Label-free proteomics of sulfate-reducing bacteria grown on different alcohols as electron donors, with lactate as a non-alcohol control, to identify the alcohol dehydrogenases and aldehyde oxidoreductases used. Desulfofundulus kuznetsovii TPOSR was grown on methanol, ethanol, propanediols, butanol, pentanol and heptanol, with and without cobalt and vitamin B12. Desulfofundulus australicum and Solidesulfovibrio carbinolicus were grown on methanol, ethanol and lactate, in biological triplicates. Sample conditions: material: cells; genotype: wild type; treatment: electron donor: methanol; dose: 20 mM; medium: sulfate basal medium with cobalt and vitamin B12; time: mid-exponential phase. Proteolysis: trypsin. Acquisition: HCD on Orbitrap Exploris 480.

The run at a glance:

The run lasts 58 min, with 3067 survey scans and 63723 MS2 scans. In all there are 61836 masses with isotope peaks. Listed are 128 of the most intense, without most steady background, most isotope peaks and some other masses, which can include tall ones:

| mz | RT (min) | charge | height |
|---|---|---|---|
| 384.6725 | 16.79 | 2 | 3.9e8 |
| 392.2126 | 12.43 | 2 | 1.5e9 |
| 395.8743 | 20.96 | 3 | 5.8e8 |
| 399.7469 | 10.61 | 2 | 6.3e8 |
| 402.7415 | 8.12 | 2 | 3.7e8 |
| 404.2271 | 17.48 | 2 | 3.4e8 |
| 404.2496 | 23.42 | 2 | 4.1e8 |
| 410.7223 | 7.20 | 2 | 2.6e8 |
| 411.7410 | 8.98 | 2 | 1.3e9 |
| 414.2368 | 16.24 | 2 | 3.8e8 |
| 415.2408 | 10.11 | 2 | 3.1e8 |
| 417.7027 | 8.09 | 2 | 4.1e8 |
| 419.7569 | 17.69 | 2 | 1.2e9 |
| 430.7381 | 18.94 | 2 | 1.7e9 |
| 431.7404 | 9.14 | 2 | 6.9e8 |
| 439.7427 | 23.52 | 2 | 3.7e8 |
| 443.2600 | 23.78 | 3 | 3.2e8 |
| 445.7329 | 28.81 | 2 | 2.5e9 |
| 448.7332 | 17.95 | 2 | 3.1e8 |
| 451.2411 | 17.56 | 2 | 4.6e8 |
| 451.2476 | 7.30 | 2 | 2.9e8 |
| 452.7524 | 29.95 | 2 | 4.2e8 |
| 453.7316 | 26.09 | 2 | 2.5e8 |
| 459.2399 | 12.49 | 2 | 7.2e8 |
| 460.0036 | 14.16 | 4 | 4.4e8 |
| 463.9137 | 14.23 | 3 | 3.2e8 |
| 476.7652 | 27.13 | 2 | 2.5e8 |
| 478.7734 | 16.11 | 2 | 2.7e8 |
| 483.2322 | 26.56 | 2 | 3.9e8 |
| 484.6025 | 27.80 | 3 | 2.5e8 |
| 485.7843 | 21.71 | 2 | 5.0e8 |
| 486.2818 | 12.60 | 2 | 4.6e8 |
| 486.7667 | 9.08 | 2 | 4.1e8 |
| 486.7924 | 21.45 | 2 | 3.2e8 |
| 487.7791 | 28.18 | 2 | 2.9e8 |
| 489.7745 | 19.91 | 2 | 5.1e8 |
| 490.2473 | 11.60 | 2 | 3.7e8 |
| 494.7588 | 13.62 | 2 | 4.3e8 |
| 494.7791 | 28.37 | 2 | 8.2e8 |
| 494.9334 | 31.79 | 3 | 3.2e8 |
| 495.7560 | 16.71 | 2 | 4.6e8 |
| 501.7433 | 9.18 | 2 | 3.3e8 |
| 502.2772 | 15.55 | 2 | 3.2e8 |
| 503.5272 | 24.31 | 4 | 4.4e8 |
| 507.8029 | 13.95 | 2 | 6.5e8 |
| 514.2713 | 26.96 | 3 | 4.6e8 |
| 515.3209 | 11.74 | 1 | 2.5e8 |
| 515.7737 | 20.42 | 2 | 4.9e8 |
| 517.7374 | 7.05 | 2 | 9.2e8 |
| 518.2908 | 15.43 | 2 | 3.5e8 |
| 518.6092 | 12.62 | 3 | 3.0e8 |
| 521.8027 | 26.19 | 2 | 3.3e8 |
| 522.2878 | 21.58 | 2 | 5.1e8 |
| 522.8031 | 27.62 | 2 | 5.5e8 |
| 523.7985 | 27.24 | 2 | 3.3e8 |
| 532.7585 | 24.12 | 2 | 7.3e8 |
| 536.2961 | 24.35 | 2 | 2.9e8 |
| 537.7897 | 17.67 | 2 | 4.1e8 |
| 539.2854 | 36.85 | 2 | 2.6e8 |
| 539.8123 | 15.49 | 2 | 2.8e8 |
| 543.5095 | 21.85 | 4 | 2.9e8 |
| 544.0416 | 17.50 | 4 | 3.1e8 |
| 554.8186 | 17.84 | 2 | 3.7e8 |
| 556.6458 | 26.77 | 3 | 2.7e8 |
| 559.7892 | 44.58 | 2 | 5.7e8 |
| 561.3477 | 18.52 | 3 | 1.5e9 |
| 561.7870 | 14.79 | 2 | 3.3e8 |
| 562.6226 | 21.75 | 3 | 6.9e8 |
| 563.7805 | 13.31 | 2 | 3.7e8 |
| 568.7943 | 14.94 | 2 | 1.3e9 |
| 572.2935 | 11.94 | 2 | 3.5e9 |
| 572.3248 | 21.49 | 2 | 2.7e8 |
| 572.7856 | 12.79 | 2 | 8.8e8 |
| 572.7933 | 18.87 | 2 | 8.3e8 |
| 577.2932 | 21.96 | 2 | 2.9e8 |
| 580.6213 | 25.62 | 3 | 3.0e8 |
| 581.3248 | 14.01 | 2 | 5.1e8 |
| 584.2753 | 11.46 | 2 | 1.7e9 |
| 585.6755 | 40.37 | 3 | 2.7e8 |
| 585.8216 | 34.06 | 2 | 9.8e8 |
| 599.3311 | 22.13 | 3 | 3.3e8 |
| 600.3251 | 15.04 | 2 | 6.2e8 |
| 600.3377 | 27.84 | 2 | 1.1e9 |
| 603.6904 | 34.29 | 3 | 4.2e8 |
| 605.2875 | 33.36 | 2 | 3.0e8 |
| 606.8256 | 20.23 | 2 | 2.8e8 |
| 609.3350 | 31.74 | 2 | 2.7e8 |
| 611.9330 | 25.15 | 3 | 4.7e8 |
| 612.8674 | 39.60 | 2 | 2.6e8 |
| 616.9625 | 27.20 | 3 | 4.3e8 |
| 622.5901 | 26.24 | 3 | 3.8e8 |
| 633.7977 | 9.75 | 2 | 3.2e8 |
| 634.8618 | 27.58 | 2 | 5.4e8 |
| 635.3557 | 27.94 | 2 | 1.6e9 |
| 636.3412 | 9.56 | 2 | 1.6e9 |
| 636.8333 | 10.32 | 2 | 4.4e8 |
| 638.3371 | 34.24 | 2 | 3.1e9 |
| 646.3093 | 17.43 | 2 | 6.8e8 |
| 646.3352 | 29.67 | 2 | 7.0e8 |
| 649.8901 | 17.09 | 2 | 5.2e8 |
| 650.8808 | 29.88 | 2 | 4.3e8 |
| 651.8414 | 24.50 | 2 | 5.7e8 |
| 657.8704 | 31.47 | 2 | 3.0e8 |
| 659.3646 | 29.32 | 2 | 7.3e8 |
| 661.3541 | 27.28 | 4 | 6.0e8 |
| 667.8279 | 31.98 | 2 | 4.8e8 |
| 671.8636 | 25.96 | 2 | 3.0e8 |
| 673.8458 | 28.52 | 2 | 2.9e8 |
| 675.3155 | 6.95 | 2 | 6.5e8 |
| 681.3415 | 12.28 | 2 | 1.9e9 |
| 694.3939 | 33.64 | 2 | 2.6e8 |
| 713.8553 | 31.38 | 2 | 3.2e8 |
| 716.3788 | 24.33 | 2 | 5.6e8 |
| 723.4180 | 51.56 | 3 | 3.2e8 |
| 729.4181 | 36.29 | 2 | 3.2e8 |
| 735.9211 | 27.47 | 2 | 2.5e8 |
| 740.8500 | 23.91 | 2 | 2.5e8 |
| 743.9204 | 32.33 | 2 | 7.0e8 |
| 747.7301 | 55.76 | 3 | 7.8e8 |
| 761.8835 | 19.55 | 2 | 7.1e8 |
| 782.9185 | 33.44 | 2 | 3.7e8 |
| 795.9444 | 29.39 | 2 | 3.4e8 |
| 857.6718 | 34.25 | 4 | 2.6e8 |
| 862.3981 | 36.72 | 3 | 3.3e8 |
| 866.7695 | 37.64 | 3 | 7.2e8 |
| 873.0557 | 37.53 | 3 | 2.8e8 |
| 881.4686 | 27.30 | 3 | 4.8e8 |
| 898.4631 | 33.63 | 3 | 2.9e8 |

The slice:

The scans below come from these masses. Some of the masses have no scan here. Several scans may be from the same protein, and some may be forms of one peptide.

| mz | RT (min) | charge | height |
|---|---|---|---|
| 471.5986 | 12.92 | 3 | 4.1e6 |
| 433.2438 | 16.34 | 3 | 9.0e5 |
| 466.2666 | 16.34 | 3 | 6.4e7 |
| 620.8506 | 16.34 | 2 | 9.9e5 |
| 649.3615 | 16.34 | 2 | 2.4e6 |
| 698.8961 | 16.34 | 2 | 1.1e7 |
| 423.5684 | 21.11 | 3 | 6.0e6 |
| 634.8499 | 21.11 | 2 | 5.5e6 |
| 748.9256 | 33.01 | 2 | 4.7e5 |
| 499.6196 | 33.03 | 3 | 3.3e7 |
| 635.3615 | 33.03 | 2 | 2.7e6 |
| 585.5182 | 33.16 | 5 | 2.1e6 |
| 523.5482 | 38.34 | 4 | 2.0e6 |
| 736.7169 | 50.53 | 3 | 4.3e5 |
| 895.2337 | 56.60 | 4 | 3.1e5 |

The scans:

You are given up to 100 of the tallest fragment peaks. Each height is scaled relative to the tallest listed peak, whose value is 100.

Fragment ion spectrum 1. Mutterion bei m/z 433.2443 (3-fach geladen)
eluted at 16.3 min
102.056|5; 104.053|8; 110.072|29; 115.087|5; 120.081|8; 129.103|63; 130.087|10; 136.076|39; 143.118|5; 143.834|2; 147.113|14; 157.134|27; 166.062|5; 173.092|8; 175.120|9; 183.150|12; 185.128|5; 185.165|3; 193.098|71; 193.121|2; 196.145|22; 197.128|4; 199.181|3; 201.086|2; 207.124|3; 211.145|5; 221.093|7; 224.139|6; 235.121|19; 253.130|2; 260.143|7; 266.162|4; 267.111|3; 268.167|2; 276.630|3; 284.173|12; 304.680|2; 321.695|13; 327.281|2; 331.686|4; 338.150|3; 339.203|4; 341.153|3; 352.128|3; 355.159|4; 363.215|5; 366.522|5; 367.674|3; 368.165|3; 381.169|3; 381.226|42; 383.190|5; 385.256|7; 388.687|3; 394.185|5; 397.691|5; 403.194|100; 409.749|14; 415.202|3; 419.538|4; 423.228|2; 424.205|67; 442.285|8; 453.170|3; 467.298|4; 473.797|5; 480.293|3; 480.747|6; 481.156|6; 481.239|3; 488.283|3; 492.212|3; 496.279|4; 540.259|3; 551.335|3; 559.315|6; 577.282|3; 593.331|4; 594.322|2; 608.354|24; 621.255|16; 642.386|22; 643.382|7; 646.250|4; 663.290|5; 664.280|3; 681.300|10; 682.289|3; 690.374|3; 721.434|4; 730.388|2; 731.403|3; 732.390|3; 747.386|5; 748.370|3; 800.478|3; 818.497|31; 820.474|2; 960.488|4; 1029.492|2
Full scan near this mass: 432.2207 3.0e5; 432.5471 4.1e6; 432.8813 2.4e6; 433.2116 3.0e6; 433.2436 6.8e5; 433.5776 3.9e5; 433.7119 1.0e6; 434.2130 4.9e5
Best hit: GYMKPIGAVPHK (prob. 0.99)
Annotation:
* 193.098 = a2
* 129.103 = y1-H2O
* 381.226 = y3
* 136.076 = imm(Y)
* 818.497 = y8
* 110.072 = imm(H)
* 608.354 = y6
* 147.113 = y1
* 409.749 = y8(2+)
* 284.173 = y2
* 130.087 = y1-NH3
* 104.053 = imm(M)
* 221.093 = b2
* 747.386 = b7
* 473.797 = y9(2+)
* 363.215 = y3-H2O
* 266.162 = y2-H2O
* 721.434 = y7
* 339.203 = internal-PIGA
* 577.282 = b5
* 690.374 = b6
* 551.335 = y5
* 480.293 = y4
* 268.167 = internal-PIG
* 304.680 = y6(2+)

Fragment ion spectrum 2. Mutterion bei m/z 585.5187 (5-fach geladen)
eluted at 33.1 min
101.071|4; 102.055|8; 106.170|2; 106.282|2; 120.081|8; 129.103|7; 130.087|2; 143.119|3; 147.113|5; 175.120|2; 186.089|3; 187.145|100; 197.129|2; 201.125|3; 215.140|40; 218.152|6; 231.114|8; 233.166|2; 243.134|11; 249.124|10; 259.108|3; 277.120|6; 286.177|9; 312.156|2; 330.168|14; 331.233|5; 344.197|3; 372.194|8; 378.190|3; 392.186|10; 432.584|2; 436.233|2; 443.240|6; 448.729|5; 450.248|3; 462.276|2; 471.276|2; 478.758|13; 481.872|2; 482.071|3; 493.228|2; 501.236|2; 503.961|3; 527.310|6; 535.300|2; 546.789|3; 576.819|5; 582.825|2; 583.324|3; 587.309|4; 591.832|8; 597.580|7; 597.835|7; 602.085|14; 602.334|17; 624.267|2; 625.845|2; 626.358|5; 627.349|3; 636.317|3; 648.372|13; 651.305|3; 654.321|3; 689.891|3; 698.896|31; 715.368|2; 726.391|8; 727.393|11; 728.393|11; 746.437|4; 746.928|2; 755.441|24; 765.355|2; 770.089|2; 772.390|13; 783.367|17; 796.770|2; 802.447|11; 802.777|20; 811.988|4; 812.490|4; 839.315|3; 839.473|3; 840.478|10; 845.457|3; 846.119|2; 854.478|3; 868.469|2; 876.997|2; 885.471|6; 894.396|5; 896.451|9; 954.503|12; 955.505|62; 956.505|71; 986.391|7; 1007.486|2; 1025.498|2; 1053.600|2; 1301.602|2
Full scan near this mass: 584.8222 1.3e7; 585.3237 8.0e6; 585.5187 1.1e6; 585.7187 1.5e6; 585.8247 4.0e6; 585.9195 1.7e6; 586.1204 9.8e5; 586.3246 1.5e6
Best hit: IGLYIGSTQGYSGKN(+0.98)LVTLALGQHFQR selected as M+1 (prob. 0.70); alternatively IGLYIGSTQ(+0.98)GYSGKNLVTLALGQHFQR selected as M+1 (prob. 0.15); alternatively IGLYIGSTQGYSGKNLVTLALGQHFQR selected as M+2 (prob. 0.05)
The 1 Da shift has two readings: isotope or deamidation.
Annotation (first sequence):
* 956.505 = y8
* 478.758 = y8(2+)
* 772.390 = y6
* 120.081 = imm(F)
* 885.471 = y7
* 443.240 = y7(2+)
* 626.358 = y11-H2O(2+)
* 576.819 = y10-H2O(2+)
* 587.309 = y4
* 101.071 = imm(Q)
* 143.119 = a2
* 450.248 = y3
* 378.190 = y6-NH3(2+)
* 715.368 = y5
* 535.300 = y9(2+)
* 175.120 = y1

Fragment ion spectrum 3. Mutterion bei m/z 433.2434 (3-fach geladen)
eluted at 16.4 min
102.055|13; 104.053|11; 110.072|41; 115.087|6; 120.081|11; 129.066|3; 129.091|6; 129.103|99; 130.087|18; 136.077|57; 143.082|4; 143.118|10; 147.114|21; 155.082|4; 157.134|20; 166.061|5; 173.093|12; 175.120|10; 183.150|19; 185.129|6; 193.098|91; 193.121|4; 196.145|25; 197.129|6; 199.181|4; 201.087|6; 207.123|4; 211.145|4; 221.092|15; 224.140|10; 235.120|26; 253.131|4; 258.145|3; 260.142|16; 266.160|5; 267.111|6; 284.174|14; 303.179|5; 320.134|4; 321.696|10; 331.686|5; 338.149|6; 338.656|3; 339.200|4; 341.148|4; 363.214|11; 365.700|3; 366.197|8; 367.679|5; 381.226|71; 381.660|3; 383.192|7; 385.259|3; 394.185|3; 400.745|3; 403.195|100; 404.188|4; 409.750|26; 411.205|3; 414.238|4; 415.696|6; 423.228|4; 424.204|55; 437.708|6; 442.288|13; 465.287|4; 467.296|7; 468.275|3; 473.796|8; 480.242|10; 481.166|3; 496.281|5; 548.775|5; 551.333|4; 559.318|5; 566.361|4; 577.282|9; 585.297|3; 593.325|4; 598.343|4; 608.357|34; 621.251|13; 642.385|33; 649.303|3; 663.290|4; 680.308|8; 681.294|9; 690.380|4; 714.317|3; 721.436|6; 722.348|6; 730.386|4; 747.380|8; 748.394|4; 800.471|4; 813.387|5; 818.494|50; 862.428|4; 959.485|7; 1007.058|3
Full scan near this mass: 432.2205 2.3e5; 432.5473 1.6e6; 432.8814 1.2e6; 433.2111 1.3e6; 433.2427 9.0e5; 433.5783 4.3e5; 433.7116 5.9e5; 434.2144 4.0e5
Same precursor as scan 1 and at about the same time. Recurring here: that scan's y2, y3, y5, y6, y7, y8, y8(2+) and y9(2+).
Best hit: GYMKPIGAVPHK (prob. 0.99)
Annotation:
* 129.103 = y1-H2O
* 193.098 = a2
* 381.226 = y3
* 136.077 = imm(Y)
* 818.494 = y8
* 110.072 = imm(H)
* 608.357 = y6
* 409.750 = y8(2+)
* 147.114 = y1
* 130.087 = y1-NH3
* 221.092 = b2
* 284.174 = y2
* 363.214 = y3-H2O
* 104.053 = imm(M)
* 577.282 = b5
* 473.796 = y9(2+)
* 747.380 = b7
* 721.436 = y7
* 266.160 = y2-H2O
* 414.238 = y11(3+)
* 465.287 = y9-NH3(2+)
* 551.333 = y5

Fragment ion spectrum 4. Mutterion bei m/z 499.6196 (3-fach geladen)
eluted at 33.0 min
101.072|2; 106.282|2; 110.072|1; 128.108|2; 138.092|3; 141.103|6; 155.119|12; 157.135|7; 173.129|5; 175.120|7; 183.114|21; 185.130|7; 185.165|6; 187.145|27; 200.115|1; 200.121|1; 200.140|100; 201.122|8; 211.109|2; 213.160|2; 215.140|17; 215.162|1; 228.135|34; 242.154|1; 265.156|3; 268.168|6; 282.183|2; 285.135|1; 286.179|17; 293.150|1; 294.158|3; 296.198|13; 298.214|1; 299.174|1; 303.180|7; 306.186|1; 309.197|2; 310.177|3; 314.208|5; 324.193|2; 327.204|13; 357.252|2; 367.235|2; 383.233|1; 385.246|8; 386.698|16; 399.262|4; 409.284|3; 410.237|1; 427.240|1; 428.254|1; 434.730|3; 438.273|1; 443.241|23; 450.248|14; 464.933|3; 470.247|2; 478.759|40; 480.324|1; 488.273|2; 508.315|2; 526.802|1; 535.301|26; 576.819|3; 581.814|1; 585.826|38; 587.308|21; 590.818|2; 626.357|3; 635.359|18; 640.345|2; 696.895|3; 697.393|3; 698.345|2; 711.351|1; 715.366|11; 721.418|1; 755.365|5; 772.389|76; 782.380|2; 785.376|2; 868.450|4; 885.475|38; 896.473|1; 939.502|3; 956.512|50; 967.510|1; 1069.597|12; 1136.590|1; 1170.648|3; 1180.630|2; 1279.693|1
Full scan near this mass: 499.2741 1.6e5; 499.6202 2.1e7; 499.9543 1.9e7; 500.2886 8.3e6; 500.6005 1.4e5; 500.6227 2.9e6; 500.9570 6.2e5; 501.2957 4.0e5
Best hit: NLVTLALGQHFQR (prob. 0.99)
Annotation:
* 200.140 = a2
* 772.389 = y6
* 956.512 = y8
* 478.759 = y8(2+)
* 585.826 = y10(2+)
* 885.475 = y7
* 228.135 = b2
* 187.145 = internal-TL-CO
* 535.301 = y9(2+)
* 443.241 = y7(2+)
* 183.114 = internal-VT-H2O
* 587.308 = y4
* 635.359 = y11(2+)
* 286.179 = internal-TLA
* 215.140 = internal-TL
* 386.698 = y6(2+)
* 450.248 = y3
* 327.204 = b3
* 296.198 = internal-LVT-H2O
* 1069.597 = y9
* 715.366 = y5
* 201.122 = internal-VT
* 385.246 = internal-VTLA
* 185.130 = internal-LA
* 175.120 = y1
* 303.180 = y2
* 157.135 = internal-LA-CO
* 268.168 = internal-TLA-H2O
* 185.165 = internal-LV-CO
* 173.129 = internal-VT-CO
* 755.365 = y6-NH3
* 314.208 = internal-LVT
* 399.262 = internal-TLAL
* 868.450 = y7-NH3
* 576.819 = y10-H2O(2+)
* 626.357 = y11-H2O(2+)
* 310.177 = b3-NH3
* 1170.648 = y10
* 294.158 = y4(2+)
* 434.730 = y7-NH3(2+)
* 470.247 = y8-NH3(2+)
* 213.160 = internal-LV
* 101.072 = imm(Q)
* 211.109 = b2-NH3
* 309.197 = b3-H2O
* 698.345 = y5-NH3
* 242.154 = internal-ALG
* 110.072 = imm(H)
* 298.214 = internal-LAL
* 285.135 = internal-HF
* 428.254 = b4
* 299.174 = internal-LGQ

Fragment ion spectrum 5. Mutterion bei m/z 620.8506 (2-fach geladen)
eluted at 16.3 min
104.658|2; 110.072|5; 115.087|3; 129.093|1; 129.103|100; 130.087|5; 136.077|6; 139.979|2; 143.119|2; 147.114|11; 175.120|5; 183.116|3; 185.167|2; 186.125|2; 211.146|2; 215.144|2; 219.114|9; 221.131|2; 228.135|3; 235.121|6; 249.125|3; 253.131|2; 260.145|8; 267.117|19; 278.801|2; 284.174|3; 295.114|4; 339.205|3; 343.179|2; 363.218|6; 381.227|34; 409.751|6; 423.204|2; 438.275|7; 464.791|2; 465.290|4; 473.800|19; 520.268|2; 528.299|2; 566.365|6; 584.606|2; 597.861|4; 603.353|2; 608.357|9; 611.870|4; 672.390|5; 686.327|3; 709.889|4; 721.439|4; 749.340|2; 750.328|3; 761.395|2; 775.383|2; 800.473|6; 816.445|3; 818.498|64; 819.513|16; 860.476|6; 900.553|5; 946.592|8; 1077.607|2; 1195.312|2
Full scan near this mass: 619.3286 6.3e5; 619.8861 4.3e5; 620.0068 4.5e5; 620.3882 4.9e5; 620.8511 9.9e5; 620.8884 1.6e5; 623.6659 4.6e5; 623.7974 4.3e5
Compared with scan 3, the neutral mass is about 57.02 Da lighter. The two peak together, so the shorter may have broken off the longer in the ion source. Recurring here: scan 3's y1, y2, y3, y6, y7, y8, y8(2+) and y9(2+). Moved by the same mass: that scan's b5 to 520.268 (b4 here).
Best hit: YMKPIGAVPHK (prob. 0.99)
Annotation:
* 129.103 = y1-H2O
* 818.498 = y8
* 381.227 = y3
* 267.117 = a2
* 473.800 = y9(2+)
* 147.114 = y1
* 608.357 = y6
* 946.592 = y9
* 260.145 = internal-MK
* 438.275 = internal-PIGAV
* 235.121 = internal-PH
* 363.218 = y3-H2O
* 860.476 = b8
* 136.077 = imm(Y)
* 409.751 = y8(2+)
* 110.072 = imm(H)
* 130.087 = y1-NH3
* 721.439 = y7
* 295.114 = b2
* 465.290 = y9-NH3(2+)
* 339.205 = internal-PIGA
* 284.174 = y2
* 228.135 = internal-GAV
* 211.146 = internal-PI
* 423.204 = b3
* 520.268 = b4

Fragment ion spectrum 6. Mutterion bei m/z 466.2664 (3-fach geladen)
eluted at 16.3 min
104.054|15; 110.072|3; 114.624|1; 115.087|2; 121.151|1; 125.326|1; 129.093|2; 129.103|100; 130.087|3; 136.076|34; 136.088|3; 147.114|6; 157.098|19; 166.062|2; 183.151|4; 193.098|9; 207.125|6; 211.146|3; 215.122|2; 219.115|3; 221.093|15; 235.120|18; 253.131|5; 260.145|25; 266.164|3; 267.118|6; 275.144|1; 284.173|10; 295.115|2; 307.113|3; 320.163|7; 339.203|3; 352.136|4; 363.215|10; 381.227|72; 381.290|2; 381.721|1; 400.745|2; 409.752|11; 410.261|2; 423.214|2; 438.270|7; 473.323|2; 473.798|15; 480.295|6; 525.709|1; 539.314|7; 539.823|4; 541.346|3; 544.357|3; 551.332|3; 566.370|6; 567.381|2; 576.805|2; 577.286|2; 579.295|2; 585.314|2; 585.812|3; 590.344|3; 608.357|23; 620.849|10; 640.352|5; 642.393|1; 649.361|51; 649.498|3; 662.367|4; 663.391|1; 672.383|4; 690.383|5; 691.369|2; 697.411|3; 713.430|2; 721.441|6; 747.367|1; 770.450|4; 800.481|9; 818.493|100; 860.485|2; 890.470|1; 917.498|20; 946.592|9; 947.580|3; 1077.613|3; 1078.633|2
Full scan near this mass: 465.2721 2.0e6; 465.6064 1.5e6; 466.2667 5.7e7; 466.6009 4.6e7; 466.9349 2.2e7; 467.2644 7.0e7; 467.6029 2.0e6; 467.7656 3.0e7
Against scan 1, this peptide measures about 99.07 Da heavier. The two peak together, so the shorter may have broken off the longer in the ion source. The peaks in common include that scan's y3, y4, y5, y6, y7, y8, y8(2+) and y9(2+). Moved by the same mass: scan 1's b2 to 320.163 (b3 here).
Best hit: VGYMKPIGAVPHK (prob. 0.99)
Annotation:
* 818.493 = y8
* 129.103 = a2
* 381.227 = y3
* 649.361 = y12(2+)
* 136.076 = imm(Y)
* 260.145 = internal-MK
* 608.357 = y6
* 917.498 = b9
* 157.098 = b2
* 235.120 = internal-PH
* 104.054 = imm(M)
* 221.093 = internal-GY
* 473.798 = y9(2+)
* 409.752 = y8(2+)
* 620.849 = y11(2+)
* 284.173 = y2
* 363.215 = y3-H2O
* 193.098 = internal-GY-CO
* 946.592 = y9
* 320.163 = b3
* 438.270 = internal-PIGAV
* 539.314 = y10(2+)
* 721.441 = y7
* 480.295 = y4
* 207.125 = internal-PH-CO
* 147.114 = y1
* 267.118 = internal-YM-CO
* 352.136 = internal-GYM
* 183.151 = internal-PI-CO
* 551.332 = y5
* 110.072 = imm(H)
* 130.087 = y1-NH3
* 339.203 = internal-PIGA
* 1077.613 = y10
* 211.146 = internal-PI
* 266.164 = y2-H2O
* 295.115 = internal-YM
* 579.295 = b5

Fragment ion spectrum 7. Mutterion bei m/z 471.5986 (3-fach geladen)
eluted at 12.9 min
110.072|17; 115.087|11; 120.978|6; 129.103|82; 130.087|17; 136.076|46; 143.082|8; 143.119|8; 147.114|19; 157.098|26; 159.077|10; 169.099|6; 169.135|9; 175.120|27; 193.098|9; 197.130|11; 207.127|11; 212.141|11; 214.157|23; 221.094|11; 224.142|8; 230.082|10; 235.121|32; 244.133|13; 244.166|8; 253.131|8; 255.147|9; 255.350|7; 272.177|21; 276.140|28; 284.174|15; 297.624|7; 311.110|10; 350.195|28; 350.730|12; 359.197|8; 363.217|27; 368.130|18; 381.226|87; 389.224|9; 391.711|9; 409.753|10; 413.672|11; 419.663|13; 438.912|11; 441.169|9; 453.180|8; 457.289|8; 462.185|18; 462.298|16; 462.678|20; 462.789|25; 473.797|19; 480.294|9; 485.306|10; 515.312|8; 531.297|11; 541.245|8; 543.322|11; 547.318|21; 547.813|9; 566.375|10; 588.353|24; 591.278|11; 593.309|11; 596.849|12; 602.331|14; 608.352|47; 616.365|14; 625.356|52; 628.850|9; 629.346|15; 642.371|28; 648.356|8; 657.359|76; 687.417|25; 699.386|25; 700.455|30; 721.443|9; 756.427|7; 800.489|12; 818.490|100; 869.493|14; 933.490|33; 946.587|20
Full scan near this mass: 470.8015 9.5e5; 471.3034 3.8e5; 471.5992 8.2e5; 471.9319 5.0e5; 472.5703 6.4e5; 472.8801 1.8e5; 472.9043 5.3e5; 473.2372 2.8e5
Against scan 6, this peptide measures about 16.00 Da heavier. Shared peaks include scan 6's y3, y4, y6, y7, y8, y8(2+), y9 and y9(2+). Shifted by that mass, divided by the ion's charge: scan 6's b9 to 933.490, y10(2+) to 547.318, y11(2+) to 628.850, y12(2+) to 657.359.
Best hit: VGYM(+15.99)KPIGAVPHK (prob. 0.99)
Annotation:
* 818.490 = y8
* 381.226 = y3
* 129.103 = a2
* 657.359 = y12(2+)
* 625.356 = y12-CH4SO(2+)
* 608.352 = y6
* 136.076 = imm(Y)
* 933.490 = b9
* 235.121 = internal-PH
* 276.140 = internal-M(+15.99)K
* 363.217 = y3-H2O
* 157.098 = b2
* 547.318 = y10(2+)
* 946.587 = y9
* 473.797 = y9(2+)
* 147.114 = y1
* 368.130 = internal-GYM(+15.99)
* 110.072 = imm(H)
* 130.087 = y1-NH3
* 284.174 = y2
* 869.493 = b9-CH4SO
* 596.849 = y11-CH4SO(2+)
* 221.094 = internal-GY
* 531.297 = b5-CH4SO
* 197.130 = internal-VP
* 207.127 = internal-PH-CO
* 311.110 = internal-YM(+15.99)
* 409.753 = y8(2+)
* 193.098 = internal-GY-CO
* 628.850 = y11(2+)
* 169.135 = internal-VP-CO
* 721.443 = y7
* 480.294 = y4

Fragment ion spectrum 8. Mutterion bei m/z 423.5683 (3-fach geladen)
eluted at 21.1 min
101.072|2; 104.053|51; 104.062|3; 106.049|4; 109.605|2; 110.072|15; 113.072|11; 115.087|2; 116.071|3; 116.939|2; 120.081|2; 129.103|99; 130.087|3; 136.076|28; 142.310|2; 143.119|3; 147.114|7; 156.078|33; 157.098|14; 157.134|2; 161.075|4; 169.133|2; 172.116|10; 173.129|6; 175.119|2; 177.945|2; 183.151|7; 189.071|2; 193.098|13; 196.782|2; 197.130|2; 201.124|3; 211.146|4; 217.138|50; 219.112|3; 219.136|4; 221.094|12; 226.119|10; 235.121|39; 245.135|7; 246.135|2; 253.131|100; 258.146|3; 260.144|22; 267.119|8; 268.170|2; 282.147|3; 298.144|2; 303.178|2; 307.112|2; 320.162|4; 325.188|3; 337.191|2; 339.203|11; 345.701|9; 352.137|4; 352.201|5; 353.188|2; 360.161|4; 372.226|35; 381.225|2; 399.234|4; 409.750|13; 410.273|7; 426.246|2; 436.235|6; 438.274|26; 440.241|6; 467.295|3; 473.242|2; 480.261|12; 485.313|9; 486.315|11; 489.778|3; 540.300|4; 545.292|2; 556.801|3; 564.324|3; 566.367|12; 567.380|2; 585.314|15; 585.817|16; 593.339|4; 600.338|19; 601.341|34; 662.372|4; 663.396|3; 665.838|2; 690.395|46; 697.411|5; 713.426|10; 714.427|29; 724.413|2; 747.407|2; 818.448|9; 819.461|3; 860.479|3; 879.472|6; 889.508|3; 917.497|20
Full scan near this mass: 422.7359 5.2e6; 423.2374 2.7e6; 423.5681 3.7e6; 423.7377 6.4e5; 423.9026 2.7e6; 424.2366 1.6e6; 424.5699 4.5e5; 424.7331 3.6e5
Compared with scan 6, the neutral mass is about 128.09 Da lighter. Shared peaks include that scan's b2, b3 and b9. Shifted by that mass: scan 6's y2 to 156.078 (y1 here), y3 to 253.131 (y2 here), y4 to 352.201 (y3 here), y6 to 480.261 (y5 here), y7 to 593.339 (y6 here).
Best hit: VGYMKPIGAVPH (prob. 0.99)
Annotation:
* 253.131 = y2
* 129.103 = a2
* 104.053 = imm(M)
* 690.395 = y7
* 235.121 = y2-H2O
* 156.078 = y1
* 136.076 = imm(Y)
* 438.274 = internal-PIGAV
* 260.144 = internal-MK
* 917.497 = b9
* 585.817 = y11(2+) iso1
* 110.072 = imm(H)
* 585.314 = y11(2+)
* 157.098 = b2
* 193.098 = internal-GY-CO
* 409.750 = y8(2+)
* 480.261 = y5
* 221.094 = internal-GY
* 339.203 = internal-PIGA
* 345.701 = y7(2+)
* 183.151 = internal-PI-CO
* 352.201 = y3
* 211.146 = internal-PI
* 593.339 = y6
* 320.162 = b3
* 352.137 = internal-GYM
* 325.188 = internal-GAVP
* 556.801 = y10(2+)
* 169.133 = internal-VP-CO
* 197.130 = internal-VP

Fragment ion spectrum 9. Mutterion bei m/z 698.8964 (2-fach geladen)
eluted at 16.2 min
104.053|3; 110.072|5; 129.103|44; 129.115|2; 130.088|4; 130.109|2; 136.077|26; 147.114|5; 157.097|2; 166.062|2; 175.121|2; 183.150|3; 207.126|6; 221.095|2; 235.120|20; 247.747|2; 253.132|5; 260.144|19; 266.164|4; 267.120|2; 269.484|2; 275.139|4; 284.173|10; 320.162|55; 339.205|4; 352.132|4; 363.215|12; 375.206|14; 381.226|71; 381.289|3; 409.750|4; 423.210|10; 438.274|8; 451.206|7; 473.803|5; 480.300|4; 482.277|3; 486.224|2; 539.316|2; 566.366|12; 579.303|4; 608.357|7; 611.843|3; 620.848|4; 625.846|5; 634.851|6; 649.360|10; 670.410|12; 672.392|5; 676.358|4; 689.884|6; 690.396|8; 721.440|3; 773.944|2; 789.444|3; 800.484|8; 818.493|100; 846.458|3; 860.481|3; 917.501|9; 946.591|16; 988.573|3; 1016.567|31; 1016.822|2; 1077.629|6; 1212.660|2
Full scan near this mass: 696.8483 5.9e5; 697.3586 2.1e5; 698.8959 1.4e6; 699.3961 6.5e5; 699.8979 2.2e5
The same neutral mass as scan 6, at another charge and at about the same time. Shared peaks include scan 6's y8, y8(2+), y9, y9(2+), y10, y10(2+), y11(2+) and y12(2+).
Best hit: VGYMKPIGAVPHK (prob. 0.99)
Annotation:
* 818.493 = y8
* 381.226 = y3
* 320.162 = b3
* 129.103 = a2
* 1016.567 = b10
* 136.077 = imm(Y)
* 235.120 = internal-PH
* 260.144 = internal-MK
* 946.591 = y9
* 363.215 = y3-H2O
* 423.210 = a4
* 284.173 = y2
* 649.360 = y12(2+)
* 917.501 = b9
* 690.396 = precursor-NH3(2+)
* 438.274 = internal-PIGAV
* 608.357 = y6
* 451.206 = b4
* 689.884 = precursor-H2O(2+)
* 207.126 = internal-PH-CO
* 1077.629 = y10
* 147.114 = y1
* 473.803 = y9(2+)
* 110.072 = imm(H)
* 625.846 = b12(2+)
* 579.303 = b5
* 480.300 = y4
* 266.164 = y2-H2O
* 339.205 = internal-PIGA
* 620.848 = y11(2+)
* 676.358 = b6
* 130.088 = y1-NH3
* 352.132 = internal-GYM
* 409.750 = y8(2+)
* 721.440 = y7
* 789.444 = b7
* 104.053 = imm(M)
* 988.573 = a10
* 846.458 = b8
* 157.097 = b2
* 539.316 = y10(2+)
* 221.095 = internal-GY

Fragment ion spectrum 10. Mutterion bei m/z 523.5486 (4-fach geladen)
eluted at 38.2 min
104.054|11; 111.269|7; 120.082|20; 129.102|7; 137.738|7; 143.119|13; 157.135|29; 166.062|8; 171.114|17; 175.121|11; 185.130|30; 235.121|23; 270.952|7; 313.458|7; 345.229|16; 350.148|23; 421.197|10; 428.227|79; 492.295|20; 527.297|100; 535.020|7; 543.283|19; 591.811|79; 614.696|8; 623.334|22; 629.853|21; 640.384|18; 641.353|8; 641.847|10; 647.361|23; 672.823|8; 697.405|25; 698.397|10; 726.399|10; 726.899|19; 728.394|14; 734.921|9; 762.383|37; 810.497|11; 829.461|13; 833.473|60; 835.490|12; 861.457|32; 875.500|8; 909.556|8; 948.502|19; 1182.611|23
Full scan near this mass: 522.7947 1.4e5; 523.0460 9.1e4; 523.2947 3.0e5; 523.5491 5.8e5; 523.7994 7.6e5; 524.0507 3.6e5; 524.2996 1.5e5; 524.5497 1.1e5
Best hit: RGVDVLGIVPHDPIMFAVR (prob. 0.99)
Annotation:
* 527.297 = b5
* 591.811 = y10(2+)
* 428.227 = b4
* 833.473 = y7
* 697.405 = b7
* 235.121 = internal-PH
* 350.148 = internal-PHD
* 1182.611 = y10
* 623.334 = y5
* 629.853 = b12(2+)
* 120.082 = imm(F)
* 492.295 = y4
* 543.283 = y9(2+)
* 948.502 = y8
* 640.384 = b6
* 171.114 = internal-LG
* 345.229 = y3
* 143.119 = internal-LG-CO
* 175.121 = y1
* 104.054 = imm(M)
* 810.497 = b8
* 726.399 = y13(2+)
* 734.921 = b14(2+)
* 641.353 = y11(2+)
* 909.556 = b9

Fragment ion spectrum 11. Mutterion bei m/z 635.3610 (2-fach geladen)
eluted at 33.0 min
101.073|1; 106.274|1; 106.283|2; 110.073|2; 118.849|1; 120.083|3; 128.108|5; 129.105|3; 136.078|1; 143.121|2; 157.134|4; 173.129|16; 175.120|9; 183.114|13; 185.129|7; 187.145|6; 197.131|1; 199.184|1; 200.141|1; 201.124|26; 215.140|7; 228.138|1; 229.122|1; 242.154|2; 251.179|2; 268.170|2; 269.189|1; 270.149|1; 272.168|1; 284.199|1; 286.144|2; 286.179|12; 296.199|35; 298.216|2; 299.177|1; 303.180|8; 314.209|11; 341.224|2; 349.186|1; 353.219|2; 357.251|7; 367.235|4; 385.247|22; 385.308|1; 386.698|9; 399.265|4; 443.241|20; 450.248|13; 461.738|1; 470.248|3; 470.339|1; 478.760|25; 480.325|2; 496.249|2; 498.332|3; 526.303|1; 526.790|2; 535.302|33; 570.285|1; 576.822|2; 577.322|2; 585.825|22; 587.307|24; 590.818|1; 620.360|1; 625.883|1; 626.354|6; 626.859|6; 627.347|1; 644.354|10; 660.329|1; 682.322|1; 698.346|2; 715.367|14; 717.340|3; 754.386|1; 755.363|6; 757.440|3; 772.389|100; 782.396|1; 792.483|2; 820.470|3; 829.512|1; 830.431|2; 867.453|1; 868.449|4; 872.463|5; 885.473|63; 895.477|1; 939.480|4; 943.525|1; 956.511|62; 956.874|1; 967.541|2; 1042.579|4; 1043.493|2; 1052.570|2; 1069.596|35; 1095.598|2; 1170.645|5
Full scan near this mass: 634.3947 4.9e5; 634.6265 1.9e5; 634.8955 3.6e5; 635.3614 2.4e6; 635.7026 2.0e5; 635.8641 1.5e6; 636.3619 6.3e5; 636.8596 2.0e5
Relative to scan 4, this peptide measures about 227.13 Da lighter. The two peak together, so the shorter may have broken off the longer in the ion source. The peaks in common include that scan's y7, y7(2+), y8, y8(2+), y9, y9(2+), y10 and y10(2+). Moved by the same mass: that scan's b4 to 201.124 (b2 here).
Best hit: VTLALGQHFQR (prob. 0.99)
Annotation:
* 772.389 = y6
* 885.473 = y7
* 956.511 = y8
* 296.199 = b3-H2O
* 1069.596 = y9
* 535.302 = y9(2+)
* 201.124 = b2
* 478.760 = y8(2+)
* 587.307 = y4
* 385.247 = b4
* 585.825 = y10(2+)
* 443.241 = y7(2+)
* 173.129 = a2
* 715.367 = y5
* 450.248 = y3
* 183.114 = b2-H2O
* 286.179 = internal-TLA
* 314.209 = b3
* 386.698 = y6(2+)
* 175.120 = y1
* 303.180 = y2
* 215.140 = internal-TL
* 357.251 = a4
* 185.129 = internal-LA
* 187.145 = internal-TL-CO
* 626.859 = precursor-H2O(2+) iso1
* 755.363 = y6-NH3
* 626.354 = precursor-H2O(2+)
* 1170.645 = y10
* 367.235 = b4-H2O
* 399.265 = internal-TLAL
* 157.134 = internal-LA-CO
* 939.480 = y8-NH3
* 868.449 = y7-NH3
* 820.470 = b8
* 470.248 = y8-NH3(2+)
* 498.332 = b5
* 120.083 = imm(F)
* 577.322 = y10-H2O(2+) iso1
* 1052.570 = y9-NH3
* 480.325 = b5-H2O
* 576.822 = y10-H2O(2+)
* 698.346 = y5-NH3
* 1095.598 = b10
* 110.073 = imm(H)
* 242.154 = internal-ALG
* 298.216 = internal-LAL
* 268.170 = internal-TLA-H2O
* 526.790 = y9-NH3(2+)
* 792.483 = a8
* 967.541 = b9
* 470.339 = a5
* 570.285 = y4-NH3
* 101.073 = imm(Q)
* 197.131 = internal-TL-H2O

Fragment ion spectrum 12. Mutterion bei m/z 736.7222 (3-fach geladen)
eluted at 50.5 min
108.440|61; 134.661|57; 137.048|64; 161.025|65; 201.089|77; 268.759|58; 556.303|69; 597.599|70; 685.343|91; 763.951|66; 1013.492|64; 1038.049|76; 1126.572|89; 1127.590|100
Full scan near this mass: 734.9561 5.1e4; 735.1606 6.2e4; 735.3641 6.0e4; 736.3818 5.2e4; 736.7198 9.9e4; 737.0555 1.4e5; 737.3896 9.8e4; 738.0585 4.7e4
Best hit: EALGDDLVGVILNDVPEHFR (prob. 0.60)
Annotation:
* 685.343 = y5
* 1126.572 = y9
* 201.089 = b2
* 1013.492 = y8

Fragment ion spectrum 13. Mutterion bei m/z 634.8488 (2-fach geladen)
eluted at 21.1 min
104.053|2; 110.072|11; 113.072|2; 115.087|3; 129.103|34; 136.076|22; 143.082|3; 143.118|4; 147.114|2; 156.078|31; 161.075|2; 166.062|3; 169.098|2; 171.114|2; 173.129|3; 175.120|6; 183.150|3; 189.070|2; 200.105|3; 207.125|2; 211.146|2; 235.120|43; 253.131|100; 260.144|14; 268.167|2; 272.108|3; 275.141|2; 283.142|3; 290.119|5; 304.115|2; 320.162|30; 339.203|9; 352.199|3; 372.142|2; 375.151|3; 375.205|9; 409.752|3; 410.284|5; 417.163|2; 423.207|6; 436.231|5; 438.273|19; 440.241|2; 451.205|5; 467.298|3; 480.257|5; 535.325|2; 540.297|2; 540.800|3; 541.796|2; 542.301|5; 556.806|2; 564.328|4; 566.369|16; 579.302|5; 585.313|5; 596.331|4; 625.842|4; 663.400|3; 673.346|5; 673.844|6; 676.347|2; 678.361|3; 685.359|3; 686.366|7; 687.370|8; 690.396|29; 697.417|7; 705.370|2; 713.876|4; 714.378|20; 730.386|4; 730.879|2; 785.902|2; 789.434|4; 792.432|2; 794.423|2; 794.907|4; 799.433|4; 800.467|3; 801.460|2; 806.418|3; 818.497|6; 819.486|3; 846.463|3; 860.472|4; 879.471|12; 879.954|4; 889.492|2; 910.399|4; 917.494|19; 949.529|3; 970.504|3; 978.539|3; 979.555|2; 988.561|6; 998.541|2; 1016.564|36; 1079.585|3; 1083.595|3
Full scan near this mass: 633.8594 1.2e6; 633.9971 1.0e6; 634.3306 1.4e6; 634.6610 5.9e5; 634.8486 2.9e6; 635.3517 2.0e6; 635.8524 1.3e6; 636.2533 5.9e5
The same neutral mass as scan 8, in a different charge state and at about the same time. Shared peaks include that scan's y1, y2, y3, y5, y7, y8(2+), y10(2+) and y11(2+).
Best hit: VGYMKPIGAVPH (prob. 0.99)
Annotation:
* 253.131 = y2
* 235.120 = y2-H2O
* 1016.564 = b10
* 129.103 = a2
* 156.078 = y1
* 320.162 = b3
* 690.396 = y7
* 136.076 = imm(Y)
* 438.273 = internal-PIGAV
* 917.494 = b9
* 260.144 = internal-MK
* 110.072 = imm(H)
* 339.203 = internal-PIGA
* 423.207 = a4
* 818.497 = y8
* 579.302 = b5
* 585.313 = y11(2+)
* 451.205 = b4
* 480.257 = y5
* 625.842 = precursor-H2O(2+)
* 789.434 = b7
* 143.118 = internal-IG-CO
* 949.529 = y9
* 352.199 = y3
* 846.463 = b8
* 183.150 = internal-PI-CO
* 409.752 = y8(2+)
* 211.146 = internal-PI
* 676.347 = b6
* 556.806 = y10(2+)
* 171.114 = internal-IG
* 104.053 = imm(M)
* 268.167 = internal-PIG
* 998.541 = b10-H2O
* 801.460 = y8-NH3
* 535.325 = internal-PIGAVP

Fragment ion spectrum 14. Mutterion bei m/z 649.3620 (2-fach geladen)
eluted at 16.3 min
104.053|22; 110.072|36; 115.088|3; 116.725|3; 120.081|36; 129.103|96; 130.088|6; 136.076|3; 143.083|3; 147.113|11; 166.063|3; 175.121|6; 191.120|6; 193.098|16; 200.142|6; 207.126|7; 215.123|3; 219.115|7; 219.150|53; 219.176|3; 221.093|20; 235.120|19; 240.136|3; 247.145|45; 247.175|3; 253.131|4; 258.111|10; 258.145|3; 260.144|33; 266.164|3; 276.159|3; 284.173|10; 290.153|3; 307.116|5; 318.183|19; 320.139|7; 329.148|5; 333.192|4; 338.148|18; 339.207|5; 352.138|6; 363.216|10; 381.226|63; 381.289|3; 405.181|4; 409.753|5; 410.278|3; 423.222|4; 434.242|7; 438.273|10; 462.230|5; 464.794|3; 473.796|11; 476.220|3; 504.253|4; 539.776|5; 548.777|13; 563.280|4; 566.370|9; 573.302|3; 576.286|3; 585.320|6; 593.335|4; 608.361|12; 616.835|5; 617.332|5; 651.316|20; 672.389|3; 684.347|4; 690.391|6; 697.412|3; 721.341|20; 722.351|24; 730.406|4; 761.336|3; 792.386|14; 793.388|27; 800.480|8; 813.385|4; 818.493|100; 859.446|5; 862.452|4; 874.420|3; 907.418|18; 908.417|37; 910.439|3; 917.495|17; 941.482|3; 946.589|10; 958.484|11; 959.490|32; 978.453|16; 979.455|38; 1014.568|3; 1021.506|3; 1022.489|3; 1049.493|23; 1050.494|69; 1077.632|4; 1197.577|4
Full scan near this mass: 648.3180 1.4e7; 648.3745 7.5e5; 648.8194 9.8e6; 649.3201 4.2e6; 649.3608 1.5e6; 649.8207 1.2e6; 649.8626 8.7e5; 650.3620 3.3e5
Same neutral mass as scan 3, at another charge and at about the same time. The peaks in common include that scan's b2, y1, y2, y3, y6, y8, y8(2+) and y9(2+).
Best hit: GYMKPIGAVPHK (prob. 0.99)
Annotation:
* 818.493 = y8
* 129.103 = y1-H2O
* 381.226 = y3
* 110.072 = imm(H)
* 104.053 = imm(M)
* 221.093 = b2
* 917.495 = b9
* 193.098 = a2
* 608.361 = y6
* 147.113 = y1
* 473.796 = y9(2+)
* 363.216 = y3-H2O
* 438.273 = internal-PIGAV
* 284.173 = y2
* 946.589 = y9
* 130.088 = y1-NH3
* 352.138 = b3
* 409.753 = y8(2+)
* 339.207 = internal-PIGA
* 1077.632 = y10
* 136.076 = imm(Y)
* 266.164 = y2-H2O

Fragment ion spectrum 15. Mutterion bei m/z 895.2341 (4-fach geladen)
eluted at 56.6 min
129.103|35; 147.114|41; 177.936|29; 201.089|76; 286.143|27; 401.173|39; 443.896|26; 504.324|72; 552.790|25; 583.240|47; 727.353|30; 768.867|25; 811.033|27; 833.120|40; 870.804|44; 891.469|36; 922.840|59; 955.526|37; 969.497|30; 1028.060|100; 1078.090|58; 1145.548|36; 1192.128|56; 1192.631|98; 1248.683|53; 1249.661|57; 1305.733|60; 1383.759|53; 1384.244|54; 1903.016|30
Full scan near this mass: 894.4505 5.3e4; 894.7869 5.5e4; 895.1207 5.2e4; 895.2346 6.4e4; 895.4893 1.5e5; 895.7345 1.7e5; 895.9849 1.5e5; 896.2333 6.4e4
Best hit: EALGDDLVGVILNDVPEHFREEAETLIVPFLK (prob. 0.90)
Annotation:
* 1028.060 = y17(2+)
* 1192.631 = y20(2+) iso1
* 201.089 = b2
* 504.324 = y4
* 1192.128 = y20(2+)
* 1248.683 = y21(2+)
* 583.240 = b6-H2O
* 147.114 = y1
* 401.173 = internal-LGDD
* 955.526 = y25(3+)
* 129.103 = y1-H2O
* 969.497 = b10
* 286.143 = internal-LGD

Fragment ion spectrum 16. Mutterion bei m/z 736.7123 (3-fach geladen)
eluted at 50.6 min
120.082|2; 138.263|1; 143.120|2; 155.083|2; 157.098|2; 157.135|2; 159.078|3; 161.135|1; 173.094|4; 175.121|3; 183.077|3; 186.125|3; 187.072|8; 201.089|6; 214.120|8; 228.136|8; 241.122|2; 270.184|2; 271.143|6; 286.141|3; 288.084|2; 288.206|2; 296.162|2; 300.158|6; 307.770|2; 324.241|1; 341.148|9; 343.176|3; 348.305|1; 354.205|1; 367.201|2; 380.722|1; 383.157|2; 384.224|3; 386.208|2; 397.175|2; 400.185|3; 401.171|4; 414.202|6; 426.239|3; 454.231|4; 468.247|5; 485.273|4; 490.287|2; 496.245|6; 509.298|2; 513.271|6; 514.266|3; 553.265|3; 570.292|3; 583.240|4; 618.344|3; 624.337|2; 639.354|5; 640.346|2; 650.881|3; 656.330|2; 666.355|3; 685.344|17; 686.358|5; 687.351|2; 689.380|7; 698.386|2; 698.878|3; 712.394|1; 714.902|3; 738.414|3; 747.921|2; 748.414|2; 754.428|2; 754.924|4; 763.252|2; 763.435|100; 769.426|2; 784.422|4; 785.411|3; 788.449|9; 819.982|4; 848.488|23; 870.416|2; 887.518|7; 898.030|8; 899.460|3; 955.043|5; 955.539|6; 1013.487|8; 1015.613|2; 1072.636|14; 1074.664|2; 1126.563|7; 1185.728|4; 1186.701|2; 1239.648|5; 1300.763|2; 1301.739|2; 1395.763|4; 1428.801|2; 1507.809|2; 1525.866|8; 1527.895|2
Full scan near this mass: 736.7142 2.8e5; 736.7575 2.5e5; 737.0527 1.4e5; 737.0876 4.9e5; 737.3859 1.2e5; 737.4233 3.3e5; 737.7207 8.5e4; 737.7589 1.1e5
Best hit: EALGDDLVGVILNDVPEHFR (prob. 0.90)
Annotation:
* 685.344 = y5
* 1013.487 = y8
* 689.380 = y12-H2O(2+)
* 1126.563 = y9
* 201.089 = b2
* 1239.648 = y10
* 1395.763 = y12
* 173.094 = a2
* 583.240 = b6-H2O
* 784.422 = y6
* 175.121 = y1
* 899.460 = y7
* 286.141 = y4-NH3(2+)
* 183.077 = b2-H2O
* 570.292 = y4-H2O
* 343.176 = y5(2+)
* 747.921 = y13(2+)
* 698.386 = y12(2+)
* 120.082 = imm(F)
* 870.416 = b9
* 296.162 = b3-H2O
Further peaks fit a co-eluting peptide: GEINVGIPGADIGKVVAQLMAR (3+), giving b2 187.072, b3 300.158, b4 414.202, y4 490.287, b5 513.271, y5 618.344, y7 788.449, y8 887.518, y9 1015.613, y10 1072.636, y11 1185.728, y15 1525.866

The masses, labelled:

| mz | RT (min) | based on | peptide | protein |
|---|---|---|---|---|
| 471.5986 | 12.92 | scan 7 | VGYM(+15.99)KPIGAVPHK | AAA domain-containing protein (A0A4P6HJQ3) |
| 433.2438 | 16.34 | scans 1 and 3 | GYMKPIGAVPHK | AAA domain-containing protein (A0A4P6HJQ3) |
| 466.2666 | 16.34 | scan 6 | VGYMKPIGAVPHK | AAA domain-containing protein (A0A4P6HJQ3) |
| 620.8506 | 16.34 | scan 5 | YMKPIGAVPHK | AAA domain-containing protein (A0A4P6HJQ3) |
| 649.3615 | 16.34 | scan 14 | GYMKPIGAVPHK | AAA domain-containing protein (A0A4P6HJQ3) |
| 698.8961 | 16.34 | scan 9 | VGYMKPIGAVPHK | AAA domain-containing protein (A0A4P6HJQ3) |
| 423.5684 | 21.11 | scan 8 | VGYMKPIGAVPH | AAA domain-containing protein (A0A4P6HJQ3) |
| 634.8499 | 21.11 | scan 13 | VGYMKPIGAVPH | AAA domain-containing protein (A0A4P6HJQ3) |
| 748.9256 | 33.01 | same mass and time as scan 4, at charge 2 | NLVTLALGQHFQR | AAA domain-containing protein (A0A4P6HJQ3) |
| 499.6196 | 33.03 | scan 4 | NLVTLALGQHFQR | AAA domain-containing protein (A0A4P6HJQ3) |
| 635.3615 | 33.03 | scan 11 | VTLALGQHFQR | AAA domain-containing protein (A0A4P6HJQ3) |
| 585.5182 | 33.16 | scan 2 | IGLYIGSTQGYSGKN(+0.98)LVTLALGQHFQR selected as M+1 (uncertain) | AAA domain-containing protein (A0A4P6HJQ3) |
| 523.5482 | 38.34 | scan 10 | RGVDVLGIVPHDPIMFAVR | AAA domain-containing protein (A0A4P6HJQ3) |
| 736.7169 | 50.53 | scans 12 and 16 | EALGDDLVGVILNDVPEHFR | AAA domain-containing protein (A0A4P6HJQ3) |
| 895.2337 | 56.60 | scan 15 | EALGDDLVGVILNDVPEHFREEAETLIVPFLK | AAA domain-containing protein (A0A4P6HJQ3) |

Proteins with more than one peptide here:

- Scans 1, 2, 3, 4, 5, 6, 7, 8, 9, 10, 11, 13, 14, 15 and 16: 10 peptides of AAA domain-containing protein (C3Y92_09495, A0A4P6HJQ3, Solidesulfovibrio carbinolicus). These scans cover residues 2-28, 33-45, 160-191 and 193-211 of its 354 residues. Scan 12 may belong here too.